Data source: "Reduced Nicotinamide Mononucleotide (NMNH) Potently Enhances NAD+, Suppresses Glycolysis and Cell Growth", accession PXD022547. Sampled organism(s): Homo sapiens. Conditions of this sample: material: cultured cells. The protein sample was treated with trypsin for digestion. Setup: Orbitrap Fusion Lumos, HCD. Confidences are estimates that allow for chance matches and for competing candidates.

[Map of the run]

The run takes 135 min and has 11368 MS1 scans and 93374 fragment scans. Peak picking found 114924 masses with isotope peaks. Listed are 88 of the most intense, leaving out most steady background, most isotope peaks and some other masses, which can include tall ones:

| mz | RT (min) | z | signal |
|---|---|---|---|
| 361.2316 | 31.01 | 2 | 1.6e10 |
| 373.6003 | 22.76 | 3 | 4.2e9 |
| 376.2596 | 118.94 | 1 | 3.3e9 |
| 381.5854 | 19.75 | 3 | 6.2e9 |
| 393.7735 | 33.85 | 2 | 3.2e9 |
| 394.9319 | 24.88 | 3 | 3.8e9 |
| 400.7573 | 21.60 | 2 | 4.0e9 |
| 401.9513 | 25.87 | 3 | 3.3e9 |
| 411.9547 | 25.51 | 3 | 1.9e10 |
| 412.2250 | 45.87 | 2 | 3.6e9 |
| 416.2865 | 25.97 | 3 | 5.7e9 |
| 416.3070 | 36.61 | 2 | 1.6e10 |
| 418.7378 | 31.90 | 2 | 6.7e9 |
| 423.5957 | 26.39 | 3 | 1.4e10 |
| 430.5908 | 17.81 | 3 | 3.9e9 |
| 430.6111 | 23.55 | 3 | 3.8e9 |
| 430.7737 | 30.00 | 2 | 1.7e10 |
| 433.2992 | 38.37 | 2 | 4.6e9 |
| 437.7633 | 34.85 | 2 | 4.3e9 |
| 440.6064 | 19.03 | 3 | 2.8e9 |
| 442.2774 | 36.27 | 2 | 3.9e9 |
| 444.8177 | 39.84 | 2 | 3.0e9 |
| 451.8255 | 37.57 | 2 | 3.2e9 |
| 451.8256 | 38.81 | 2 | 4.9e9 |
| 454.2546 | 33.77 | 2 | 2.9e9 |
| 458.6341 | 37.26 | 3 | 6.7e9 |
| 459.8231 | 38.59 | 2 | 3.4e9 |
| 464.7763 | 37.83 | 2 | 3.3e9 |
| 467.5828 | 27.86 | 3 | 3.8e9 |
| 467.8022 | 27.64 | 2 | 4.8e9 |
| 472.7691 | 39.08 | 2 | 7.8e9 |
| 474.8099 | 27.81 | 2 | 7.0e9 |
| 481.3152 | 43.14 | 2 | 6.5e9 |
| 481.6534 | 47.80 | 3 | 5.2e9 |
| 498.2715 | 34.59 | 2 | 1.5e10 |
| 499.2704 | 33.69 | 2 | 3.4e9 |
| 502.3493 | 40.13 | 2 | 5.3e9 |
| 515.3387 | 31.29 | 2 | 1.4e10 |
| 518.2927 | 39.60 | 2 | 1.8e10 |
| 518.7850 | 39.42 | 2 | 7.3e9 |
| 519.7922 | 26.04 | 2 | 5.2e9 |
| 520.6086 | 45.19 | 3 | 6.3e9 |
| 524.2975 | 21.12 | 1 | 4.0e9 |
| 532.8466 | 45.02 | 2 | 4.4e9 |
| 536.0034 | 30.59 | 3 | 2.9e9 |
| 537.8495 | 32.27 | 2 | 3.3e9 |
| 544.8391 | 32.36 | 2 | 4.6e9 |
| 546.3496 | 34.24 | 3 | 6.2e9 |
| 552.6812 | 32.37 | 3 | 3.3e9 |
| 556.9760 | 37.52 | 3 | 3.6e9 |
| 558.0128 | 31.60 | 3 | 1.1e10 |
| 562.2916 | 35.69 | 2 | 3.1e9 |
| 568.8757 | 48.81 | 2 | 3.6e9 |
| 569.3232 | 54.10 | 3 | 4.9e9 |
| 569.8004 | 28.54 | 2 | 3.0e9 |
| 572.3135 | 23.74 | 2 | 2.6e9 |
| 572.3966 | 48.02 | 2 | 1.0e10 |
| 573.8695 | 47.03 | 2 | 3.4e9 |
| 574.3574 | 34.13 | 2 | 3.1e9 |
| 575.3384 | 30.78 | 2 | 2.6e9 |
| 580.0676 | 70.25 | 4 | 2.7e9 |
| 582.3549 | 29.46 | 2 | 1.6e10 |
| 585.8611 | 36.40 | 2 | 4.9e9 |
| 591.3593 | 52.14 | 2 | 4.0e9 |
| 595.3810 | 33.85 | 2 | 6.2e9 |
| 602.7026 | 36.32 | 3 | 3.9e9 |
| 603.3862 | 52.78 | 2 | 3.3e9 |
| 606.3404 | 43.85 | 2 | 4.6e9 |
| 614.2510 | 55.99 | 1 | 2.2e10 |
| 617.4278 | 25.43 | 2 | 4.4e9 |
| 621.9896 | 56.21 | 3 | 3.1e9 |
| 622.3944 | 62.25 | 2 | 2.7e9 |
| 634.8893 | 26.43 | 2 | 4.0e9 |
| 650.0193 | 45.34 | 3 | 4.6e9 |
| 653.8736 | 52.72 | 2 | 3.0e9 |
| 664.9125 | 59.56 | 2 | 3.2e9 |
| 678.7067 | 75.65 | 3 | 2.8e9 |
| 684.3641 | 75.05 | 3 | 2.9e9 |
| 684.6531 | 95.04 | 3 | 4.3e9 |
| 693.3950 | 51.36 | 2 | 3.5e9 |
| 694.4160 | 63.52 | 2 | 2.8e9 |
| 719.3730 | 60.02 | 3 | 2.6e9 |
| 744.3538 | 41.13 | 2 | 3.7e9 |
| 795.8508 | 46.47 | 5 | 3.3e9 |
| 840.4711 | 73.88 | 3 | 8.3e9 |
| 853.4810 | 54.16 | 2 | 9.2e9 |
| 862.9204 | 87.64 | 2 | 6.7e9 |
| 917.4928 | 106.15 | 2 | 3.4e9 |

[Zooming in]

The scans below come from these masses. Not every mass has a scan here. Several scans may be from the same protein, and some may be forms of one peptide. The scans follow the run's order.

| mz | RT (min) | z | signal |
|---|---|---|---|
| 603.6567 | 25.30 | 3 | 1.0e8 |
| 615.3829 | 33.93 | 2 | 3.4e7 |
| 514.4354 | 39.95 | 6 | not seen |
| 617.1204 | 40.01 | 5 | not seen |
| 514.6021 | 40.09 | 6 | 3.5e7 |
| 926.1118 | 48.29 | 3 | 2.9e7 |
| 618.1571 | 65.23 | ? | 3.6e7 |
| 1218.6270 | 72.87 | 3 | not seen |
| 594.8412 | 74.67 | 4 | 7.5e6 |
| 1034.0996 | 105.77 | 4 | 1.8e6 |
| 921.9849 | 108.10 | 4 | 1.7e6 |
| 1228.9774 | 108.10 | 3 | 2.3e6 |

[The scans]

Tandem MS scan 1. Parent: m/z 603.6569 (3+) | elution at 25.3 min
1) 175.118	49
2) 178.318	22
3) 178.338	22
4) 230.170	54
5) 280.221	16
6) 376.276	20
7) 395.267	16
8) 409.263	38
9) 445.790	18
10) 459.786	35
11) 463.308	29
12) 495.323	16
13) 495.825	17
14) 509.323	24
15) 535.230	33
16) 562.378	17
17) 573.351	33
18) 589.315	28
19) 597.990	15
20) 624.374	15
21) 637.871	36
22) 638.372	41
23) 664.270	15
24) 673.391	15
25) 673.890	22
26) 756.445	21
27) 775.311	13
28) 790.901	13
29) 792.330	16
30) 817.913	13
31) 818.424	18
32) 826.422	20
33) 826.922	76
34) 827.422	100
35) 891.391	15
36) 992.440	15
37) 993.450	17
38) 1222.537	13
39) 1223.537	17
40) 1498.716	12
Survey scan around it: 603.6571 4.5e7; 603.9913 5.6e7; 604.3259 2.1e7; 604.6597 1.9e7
Peak assignments:
  175.118 y(1) +R
  535.230 y(4) +AC(cam)E
  664.270 y(5) +E
  792.330 y(6) +Q
  891.391 y(7) +V
  992.440 y(8) +T
  1222.537 y(10) +TE
  409.263 b(3)(2+) +(tmt)-K(tmt)TE
  459.786 b(4)(2+) +T
  509.323 b(5)(2+) +V
  573.351 b(6)(2+) +Q
  637.871 b(7)(2+) +E
  673.391 b(8)(2+) +A
  775.311 y(6)-NH3
  597.990 precursor-NH3(3+)
  230.170 whole tag
  638.372 b(7)(2+) M+1
  673.890 b(8)(2+) M+1
  993.450 y(8) M+1
  1223.537 y(10) M+1
Assignment: (tmt)-K(tmt)TETVQEAC(cam)ER, probability 99%

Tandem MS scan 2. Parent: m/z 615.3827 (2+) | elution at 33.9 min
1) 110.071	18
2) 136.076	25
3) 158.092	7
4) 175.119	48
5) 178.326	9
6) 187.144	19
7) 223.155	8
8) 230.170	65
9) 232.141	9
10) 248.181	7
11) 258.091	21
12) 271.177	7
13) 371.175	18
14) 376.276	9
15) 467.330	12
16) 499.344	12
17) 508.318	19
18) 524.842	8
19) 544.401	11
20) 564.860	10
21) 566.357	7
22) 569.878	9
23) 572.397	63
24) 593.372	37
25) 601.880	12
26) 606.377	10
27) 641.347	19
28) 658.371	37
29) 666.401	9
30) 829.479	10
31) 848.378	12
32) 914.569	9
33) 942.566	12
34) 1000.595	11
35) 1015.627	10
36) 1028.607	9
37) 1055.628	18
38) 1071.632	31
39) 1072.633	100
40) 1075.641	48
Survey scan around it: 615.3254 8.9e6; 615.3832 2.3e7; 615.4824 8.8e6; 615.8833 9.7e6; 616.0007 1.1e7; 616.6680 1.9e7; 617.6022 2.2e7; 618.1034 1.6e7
Peak assignments:
  175.119 y(1) +R
  658.371 y(5)
  1015.627 y(6) +K(tmt)
  508.318 y(6)(2+)
  564.860 y(7)(2+) +L
  572.397 b(3) +TLK(tmt)
  829.479 b(5) +PC(cam)
  942.566 b(6) +L
  158.092 y(1)-NH3
  271.177 y(2)-NH3
  641.347 y(5)-NH3
  187.144 a(2)
  544.401 a(3)
  914.569 a(6)
  606.377 precursor-H2O(2+)
  371.175 int(PC(cam)L)
  230.170 whole tag
Assignment: TLK(tmt)PC(cam)LLR, probability 99%

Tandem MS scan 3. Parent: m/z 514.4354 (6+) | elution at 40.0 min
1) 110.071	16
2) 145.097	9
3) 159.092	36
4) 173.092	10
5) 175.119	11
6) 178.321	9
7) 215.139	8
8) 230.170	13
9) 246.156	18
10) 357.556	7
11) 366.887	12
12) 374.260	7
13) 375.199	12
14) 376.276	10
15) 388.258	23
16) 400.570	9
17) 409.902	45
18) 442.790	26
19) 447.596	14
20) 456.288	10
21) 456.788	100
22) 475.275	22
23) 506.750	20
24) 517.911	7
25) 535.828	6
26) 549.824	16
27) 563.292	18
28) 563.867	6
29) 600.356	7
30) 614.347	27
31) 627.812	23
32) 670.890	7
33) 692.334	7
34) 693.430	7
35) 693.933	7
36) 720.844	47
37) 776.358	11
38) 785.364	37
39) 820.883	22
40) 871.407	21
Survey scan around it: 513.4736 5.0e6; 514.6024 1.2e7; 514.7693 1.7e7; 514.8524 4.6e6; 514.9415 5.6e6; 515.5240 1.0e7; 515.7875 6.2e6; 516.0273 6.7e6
Peak assignments:
  175.119 y(1) +R
  246.156 y(2) +A
  375.199 y(3) +E
  506.750 y(9)(2+)
  563.292 y(10)(2+) +I
  627.812 y(11)(2+) +E
  692.334 y(12)(2+) +E
  720.844 y(13)(2+) +G
  820.883 y(15)(2+) +AE
  871.407 y(16)(2+) +T
  388.258 b(3)(2+) +(tmt)-STK(tmt)
  456.788 b(4)(2+) +H
  549.824 b(5)(2+) +W
  366.887 b(5)(3+)
  614.347 b(6)(2+) +E
  409.902 b(6)(3+)
  670.890 b(7)(2+) +L
  447.596 b(7)(3+)
  776.358 y(14)-H2O(2+)
  145.097 int(TA-CO)
  173.092 int(TA)
  215.139 int(LT)
  110.071 imm. H
  159.092 imm. W
  230.170 whole tag
Assignment: (tmt)-STK(tmt)HWELTAEGEEIAREGSHEAR, probability 99%

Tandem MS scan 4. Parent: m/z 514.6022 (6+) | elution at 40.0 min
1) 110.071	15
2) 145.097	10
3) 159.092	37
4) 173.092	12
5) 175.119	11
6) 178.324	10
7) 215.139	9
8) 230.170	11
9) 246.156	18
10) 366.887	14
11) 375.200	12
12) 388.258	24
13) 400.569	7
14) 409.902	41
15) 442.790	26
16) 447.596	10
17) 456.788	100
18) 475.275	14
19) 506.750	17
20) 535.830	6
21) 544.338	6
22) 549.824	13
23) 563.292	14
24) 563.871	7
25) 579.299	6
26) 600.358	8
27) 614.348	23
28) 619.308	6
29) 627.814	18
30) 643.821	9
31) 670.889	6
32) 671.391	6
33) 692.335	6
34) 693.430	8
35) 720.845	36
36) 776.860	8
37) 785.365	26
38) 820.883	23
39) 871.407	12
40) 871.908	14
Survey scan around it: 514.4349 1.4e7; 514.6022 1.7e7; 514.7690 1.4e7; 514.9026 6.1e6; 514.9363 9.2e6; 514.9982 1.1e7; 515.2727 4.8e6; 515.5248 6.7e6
Peak assignments:
  175.119 y(1) +R
  246.156 y(2) +A
  375.200 y(3) +E
  506.750 y(9)(2+)
  563.292 y(10)(2+) +I
  627.814 y(11)(2+) +E
  692.335 y(12)(2+) +E
  720.845 y(13)(2+) +G
  820.883 y(15)(2+) +AE
  871.407 y(16)(2+) +T
  388.258 b(3)(2+) +(tmt)-STK(tmt)
  456.788 b(4)(2+) +H
  549.824 b(5)(2+) +W
  366.887 b(5)(3+)
  614.348 b(6)(2+) +E
  409.902 b(6)(3+)
  670.889 b(7)(2+) +L
  447.596 b(7)(3+)
  776.860 y(14)-NH3(2+)
  145.097 int(TA-CO)
  173.092 int(TA)
  215.139 int(LT)
  110.071 imm. H
  159.092 imm. W
  230.170 whole tag
  671.391 b(7)(2+) M+1
  871.908 y(16)(2+) M+1
Assignment: (tmt)-STK(tmt)HWELTAEGEEIAREGSHEAR isolated at M+1, probability 99%

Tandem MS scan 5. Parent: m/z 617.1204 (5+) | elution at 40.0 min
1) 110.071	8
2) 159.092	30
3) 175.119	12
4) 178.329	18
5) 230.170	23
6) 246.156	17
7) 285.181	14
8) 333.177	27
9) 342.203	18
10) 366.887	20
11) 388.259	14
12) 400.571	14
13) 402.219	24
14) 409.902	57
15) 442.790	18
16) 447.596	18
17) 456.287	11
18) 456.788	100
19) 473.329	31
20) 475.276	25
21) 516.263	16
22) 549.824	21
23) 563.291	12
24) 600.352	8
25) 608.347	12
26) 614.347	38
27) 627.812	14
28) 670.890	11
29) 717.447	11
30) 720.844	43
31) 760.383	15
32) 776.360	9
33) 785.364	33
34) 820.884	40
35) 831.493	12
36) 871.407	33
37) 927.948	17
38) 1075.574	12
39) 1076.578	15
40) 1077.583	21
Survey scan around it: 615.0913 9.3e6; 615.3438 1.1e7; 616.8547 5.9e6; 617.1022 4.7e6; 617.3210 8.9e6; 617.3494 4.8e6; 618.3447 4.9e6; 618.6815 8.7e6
The same neutral mass as scan 3, in a different charge state and at about the same time. Shared peaks include scan 3's b(7)(3+), y(1), y(2), y(10)(2+), y(11)(2+), y(13)(2+), y(15)(2+) and y(16)(2+).
Peak assignments:
  175.119 y(1) +R
  246.156 y(2) +A
  563.291 y(10)(2+)
  627.812 y(11)(2+) +E
  720.844 y(13)(2+) +GE
  820.884 y(15)(2+) +AE
  871.407 y(16)(2+) +T
  927.948 y(17)(2+) +L
  388.259 b(3)(2+) +(tmt)-STK(tmt)
  456.788 b(4)(2+) +H
  549.824 b(5)(2+) +W
  366.887 b(5)(3+)
  614.347 b(6)(2+) +E
  409.902 b(6)(3+)
  670.890 b(7)(2+) +L
  447.596 b(7)(3+)
  776.360 y(14)-H2O(2+)
  110.071 imm. H
  159.092 imm. W
  230.170 whole tag
Assignment: (tmt)-STK(tmt)HWELTAEGEEIAREGSHEAR, probability 99%

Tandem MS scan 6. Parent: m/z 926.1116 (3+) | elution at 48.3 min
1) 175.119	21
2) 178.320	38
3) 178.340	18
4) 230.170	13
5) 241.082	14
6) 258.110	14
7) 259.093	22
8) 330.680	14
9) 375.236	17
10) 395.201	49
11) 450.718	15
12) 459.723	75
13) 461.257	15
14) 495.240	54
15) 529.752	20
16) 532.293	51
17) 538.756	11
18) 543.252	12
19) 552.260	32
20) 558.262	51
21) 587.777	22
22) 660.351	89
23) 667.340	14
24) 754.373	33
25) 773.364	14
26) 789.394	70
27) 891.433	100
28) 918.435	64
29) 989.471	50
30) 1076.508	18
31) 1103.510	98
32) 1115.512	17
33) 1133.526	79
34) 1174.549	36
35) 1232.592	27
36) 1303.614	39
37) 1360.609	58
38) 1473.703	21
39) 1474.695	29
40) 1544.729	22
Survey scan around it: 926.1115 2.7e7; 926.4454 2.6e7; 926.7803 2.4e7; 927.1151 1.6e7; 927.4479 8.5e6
Peak assignments:
  175.119 y(1) +R
  375.236 y(3) +SL
  667.340 y(5) +YE
  754.373 y(6) +S
  891.433 y(7) +H
  1103.510 y(9) +PD
  552.260 y(9)(2+)
  1174.549 y(10) +A
  587.777 y(10)(2+)
  1360.609 y(12) +GE
  1473.703 y(13) +L
  1544.729 y(14) +A
  461.257 b(3) +(tmt)-GSS
  532.293 b(4) +A
  660.351 b(5) +Q
  789.394 b(6) +E
  918.435 b(7) +E
  989.471 b(8) +A
  1076.508 b(9) +S
  1133.526 b(10) +G
  1232.592 b(11) +V
  543.252 y(9)-H2O(2+)
  1115.512 b(10)-H2O
  241.082 int(EE-H2O)
  258.110 int(QE)
  259.093 int(EE)
  230.170 whole tag
  1474.695 y(13) M+1
Assignment: (tmt)-GSSAQEEASGVALGEAPDHSYESLR, probability 99%

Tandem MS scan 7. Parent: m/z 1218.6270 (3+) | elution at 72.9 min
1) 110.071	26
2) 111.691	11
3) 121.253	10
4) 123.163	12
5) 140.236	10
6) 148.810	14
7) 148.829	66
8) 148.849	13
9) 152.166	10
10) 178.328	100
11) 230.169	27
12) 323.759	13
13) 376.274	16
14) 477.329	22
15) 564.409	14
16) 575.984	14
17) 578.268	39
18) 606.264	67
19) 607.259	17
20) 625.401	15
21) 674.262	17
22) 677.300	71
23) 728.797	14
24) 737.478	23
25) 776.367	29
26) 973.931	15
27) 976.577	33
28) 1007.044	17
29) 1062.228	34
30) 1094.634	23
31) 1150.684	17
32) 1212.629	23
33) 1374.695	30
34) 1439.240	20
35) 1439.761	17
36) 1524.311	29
Peak assignments: nothing assigned
Assignment: no peptide assigned

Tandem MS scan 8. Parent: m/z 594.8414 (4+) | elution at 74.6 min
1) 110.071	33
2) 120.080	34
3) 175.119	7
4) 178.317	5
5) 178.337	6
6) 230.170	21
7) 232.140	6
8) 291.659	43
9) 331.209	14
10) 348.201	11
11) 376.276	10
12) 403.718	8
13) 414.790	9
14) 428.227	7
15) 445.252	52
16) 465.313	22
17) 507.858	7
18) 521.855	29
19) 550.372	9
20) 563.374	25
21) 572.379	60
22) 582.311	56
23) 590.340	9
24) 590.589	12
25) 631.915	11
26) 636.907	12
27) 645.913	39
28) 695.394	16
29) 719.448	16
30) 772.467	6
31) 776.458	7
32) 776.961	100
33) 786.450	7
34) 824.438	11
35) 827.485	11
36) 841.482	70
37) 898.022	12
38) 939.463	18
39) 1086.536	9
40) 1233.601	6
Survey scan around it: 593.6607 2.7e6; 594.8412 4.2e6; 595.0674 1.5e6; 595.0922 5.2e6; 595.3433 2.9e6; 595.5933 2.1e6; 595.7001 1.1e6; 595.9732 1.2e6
Peak assignments:
  175.119 y(1) +R
  232.140 y(2) +G
  331.209 y(3) +V
  445.252 y(4) +N
  582.311 y(5) +H
  291.659 y(5)(2+)
  695.394 y(6) +L
  348.201 y(6)(2+)
  824.438 y(7) +E
  939.463 y(8) +D
  1086.536 y(9) +F
  1233.601 y(10) +F
  414.790 b(3)(2+) +(tmt)-LK(tmt)Q
  465.313 b(4)(2+) +T
  521.855 b(5)(2+) +L
  572.379 b(6)(2+) +T
  645.913 b(7)(2+) +F
  719.448 b(8)(2+) +F
  776.961 b(9)(2+) +D
  841.482 b(10)(2+) +E
  898.022 b(11)(2+) +L
  428.227 y(4)-NH3
  403.718 y(7)-H2O(2+)
  563.374 b(6)-H2O(2+)
  636.907 b(7)-H2O(2+)
  590.340 precursor-H2O(4+)
  590.589 precursor-NH3(4+)
  110.071 imm. H
  120.080 imm. F
  230.170 whole tag
Assignment: (tmt)-LK(tmt)QTLTFFDELHNVGR, probability 99%

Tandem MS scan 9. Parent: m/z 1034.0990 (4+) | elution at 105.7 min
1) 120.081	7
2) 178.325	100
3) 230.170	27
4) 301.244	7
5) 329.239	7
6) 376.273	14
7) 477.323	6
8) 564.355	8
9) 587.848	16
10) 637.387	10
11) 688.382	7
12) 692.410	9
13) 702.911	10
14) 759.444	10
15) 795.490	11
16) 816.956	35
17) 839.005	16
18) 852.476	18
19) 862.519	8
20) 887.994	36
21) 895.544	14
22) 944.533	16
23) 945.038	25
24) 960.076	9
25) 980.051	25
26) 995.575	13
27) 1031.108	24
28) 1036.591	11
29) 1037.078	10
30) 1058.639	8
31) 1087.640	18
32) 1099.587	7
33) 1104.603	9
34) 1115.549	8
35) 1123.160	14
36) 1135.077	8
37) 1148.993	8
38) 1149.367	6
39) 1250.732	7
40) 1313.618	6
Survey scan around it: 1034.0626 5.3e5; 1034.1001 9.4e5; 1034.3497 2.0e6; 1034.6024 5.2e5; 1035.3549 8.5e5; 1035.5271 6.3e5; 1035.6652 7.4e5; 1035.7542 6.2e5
Peak assignments:
  376.273 y(1) +K(tmt)
  477.323 y(2) +T
  564.355 y(3) +S
  692.410 y(4) +Q
  862.519 y(6) +AV
  1058.639 y(8) +PV
  795.490 y(11)(2+) +SK(tmt)S
  839.005 y(12)(2+) +S
  895.544 y(13)(2+) +I
  960.076 y(14)(2+) +E
  995.575 y(15)(2+) +A
  1031.108 y(16)(2+) +A
  1087.640 y(17)(2+) +L
  1123.160 y(18)(2+) +A
  1250.732 y(21)(2+) +AAL
  1148.993 y(27)(3+)
  329.239 b(1) +(tmt)-V
  688.382 b(4) +FPD
  587.848 b(6)(2+) +K(tmt)E
  637.387 b(7)(2+) +V
  702.911 b(8)(2+) +M
  759.444 b(9)(2+) +L
  816.956 b(10)(2+) +D
  852.476 b(11)(2+) +A
  887.994 b(12)(2+) +A
  944.533 b(13)(2+) +L
  980.051 b(14)(2+) +A
  1036.591 b(15)(2+) +L
  301.244 a(1)
  120.081 imm. F
  230.170 whole tag
  945.038 b(13)(2+) M+1
Assignment: (tmt)-VFPDK(tmt)EVMLDAALALAAEISSK(tmt)SPVAVQSTK(tmt) isolated at M+1, probability 99%

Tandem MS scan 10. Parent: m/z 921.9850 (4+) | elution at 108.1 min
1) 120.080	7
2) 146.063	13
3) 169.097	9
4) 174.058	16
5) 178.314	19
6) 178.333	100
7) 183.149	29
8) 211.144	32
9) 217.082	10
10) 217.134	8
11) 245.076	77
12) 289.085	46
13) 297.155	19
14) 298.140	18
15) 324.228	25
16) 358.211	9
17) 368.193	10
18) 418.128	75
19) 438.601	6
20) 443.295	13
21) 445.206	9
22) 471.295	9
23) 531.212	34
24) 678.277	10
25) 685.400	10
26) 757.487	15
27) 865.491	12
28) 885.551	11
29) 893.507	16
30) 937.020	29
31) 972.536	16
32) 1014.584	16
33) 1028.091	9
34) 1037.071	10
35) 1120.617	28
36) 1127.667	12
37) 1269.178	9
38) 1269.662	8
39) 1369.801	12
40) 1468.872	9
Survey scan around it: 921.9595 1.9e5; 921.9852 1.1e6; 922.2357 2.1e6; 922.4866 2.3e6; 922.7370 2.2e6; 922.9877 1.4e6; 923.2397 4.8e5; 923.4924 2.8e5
Peak assignments:
  757.487 y(4)
  885.551 y(5) +Q
  1014.584 y(6) +E
  1127.667 y(7) +I
  1369.801 y(9) +EI
  685.400 y(9)(2+)
  1468.872 y(10) +V
  893.507 y(13)(2+) +GPY
  937.020 y(14)(2+) +S
  972.536 y(15)(2+) +A
  1120.617 y(18)(2+) +PAQ
  1269.178 y(21)(2+) +PAE
  174.058 b(1) +(ac)-M
  289.085 b(2) +D
  418.128 b(3) +E
  531.212 b(4) +L
  678.277 b(5) +F
  146.063 a(1)
  169.097 int(PA)
  183.149 int(PL-CO)
  211.144 int(PL)
  217.082 int(DE-CO)
  245.076 int(DE)
  297.155 int(PAQ)
  298.140 int(PAE)
  324.228 int(PLI)
  358.211 int(LFP)
  368.193 int(PAQA)
  445.206 int(FPAE)
  471.295 int(LFPL)
  120.080 imm. F
Assignment: (ac)-MDELFPLIFPAEPAQASGPYVEIIEQPK(tmt)QR, probability 99%

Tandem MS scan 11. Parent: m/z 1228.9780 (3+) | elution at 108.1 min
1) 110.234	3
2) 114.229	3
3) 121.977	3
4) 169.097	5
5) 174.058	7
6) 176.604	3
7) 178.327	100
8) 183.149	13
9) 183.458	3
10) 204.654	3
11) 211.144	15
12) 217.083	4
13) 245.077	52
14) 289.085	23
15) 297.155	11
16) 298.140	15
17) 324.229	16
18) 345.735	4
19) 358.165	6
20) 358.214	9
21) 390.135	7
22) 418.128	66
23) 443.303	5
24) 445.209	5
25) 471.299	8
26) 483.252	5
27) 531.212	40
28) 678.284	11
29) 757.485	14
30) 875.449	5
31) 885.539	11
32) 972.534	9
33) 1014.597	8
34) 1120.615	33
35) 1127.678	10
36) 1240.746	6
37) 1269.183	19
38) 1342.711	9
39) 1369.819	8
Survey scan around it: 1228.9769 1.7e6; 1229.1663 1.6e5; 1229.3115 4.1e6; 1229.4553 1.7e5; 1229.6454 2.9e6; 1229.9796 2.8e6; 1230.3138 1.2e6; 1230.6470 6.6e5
The same neutral mass as scan 10, at another charge and at about the same time. Shared peaks include scan 10's y(4), y(5), y(6), y(7), y(9), y(15)(2+), y(18)(2+) and y(21)(2+).
Peak assignments:
  757.485 y(4)
  885.539 y(5) +Q
  1014.597 y(6) +E
  1127.678 y(7) +I
  1240.746 y(8) +I
  1369.819 y(9) +E
  972.534 y(15)(2+)
  1120.615 y(18)(2+) +PAQ
  1269.183 y(21)(2+) +PAE
  1342.711 y(22)(2+) +F
  174.058 b(1) +(ac)-M
  289.085 b(2) +D
  418.128 b(3) +E
  531.212 b(4) +L
  678.284 b(5) +F
  390.135 a(3)
  169.097 int(PA)
  183.149 int(PL-CO)
  211.144 int(PL)
  217.083 int(DE-CO)
  245.077 int(DE)
  297.155 int(PAQ)
  298.140 int(PAE)
  324.229 int(PLI)
  358.214 int(LFP)
  445.209 int(FPAE)
  471.299 int(LFPL)
Assignment: (ac)-MDELFPLIFPAEPAQASGPYVEIIEQPK(tmt)QR, probability 99%

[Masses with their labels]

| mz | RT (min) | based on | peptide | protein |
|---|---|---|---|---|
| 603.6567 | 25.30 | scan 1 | (tmt)-K(tmt)TETVQEAC(cam)ER | DFFA |
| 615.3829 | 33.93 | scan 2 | TLK(tmt)PC(cam)LLR | DFFA |
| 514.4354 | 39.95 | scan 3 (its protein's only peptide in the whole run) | (tmt)-STK(tmt)HWELTAEGEEIAREGSHEAR | FARSA (rests on one peptide) |
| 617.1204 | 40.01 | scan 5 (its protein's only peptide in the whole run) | (tmt)-STK(tmt)HWELTAEGEEIAREGSHEAR | FARSA (rests on one peptide) |
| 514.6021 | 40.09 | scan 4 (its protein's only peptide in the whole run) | (tmt)-STK(tmt)HWELTAEGEEIAREGSHEAR isolated at M+1 | FARSA (rests on one peptide) |
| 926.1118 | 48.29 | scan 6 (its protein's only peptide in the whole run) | (tmt)-GSSAQEEASGVALGEAPDHSYESLR | ECH1 (rests on one peptide) |
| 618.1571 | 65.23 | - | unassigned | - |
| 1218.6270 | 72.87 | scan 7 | unassigned | - |
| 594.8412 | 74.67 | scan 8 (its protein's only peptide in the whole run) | (tmt)-LK(tmt)QTLTFFDELHNVGR | MIS12 (rests on one peptide) |
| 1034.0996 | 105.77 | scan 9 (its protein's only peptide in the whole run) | (tmt)-VFPDK(tmt)EVMLDAALALAAEISSK(tmt)SPVAVQSTK(tmt) isolated at M+1 | ECH1 (rests on one peptide) |
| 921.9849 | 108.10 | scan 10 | (ac)-MDELFPLIFPAEPAQASGPYVEIIEQPK(tmt)QR | RELA |
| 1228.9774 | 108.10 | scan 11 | (ac)-MDELFPLIFPAEPAQASGPYVEIIEQPK(tmt)QR | RELA |

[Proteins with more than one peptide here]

- Scans 1 and 2: 2 peptides of DNA fragmentation factor subunit alpha (DFFA, O00273). These scans cover residues 17-24 and 281-291 of its 331 residues.
- Scans 6 and 9: 2 peptides of Delta(3,5)-Delta(2,4)-dienoyl-CoA isomerase, mitochondrial (ECH1, Q13011). These scans cover residues 35-59 and 246-276 of its 328 residues.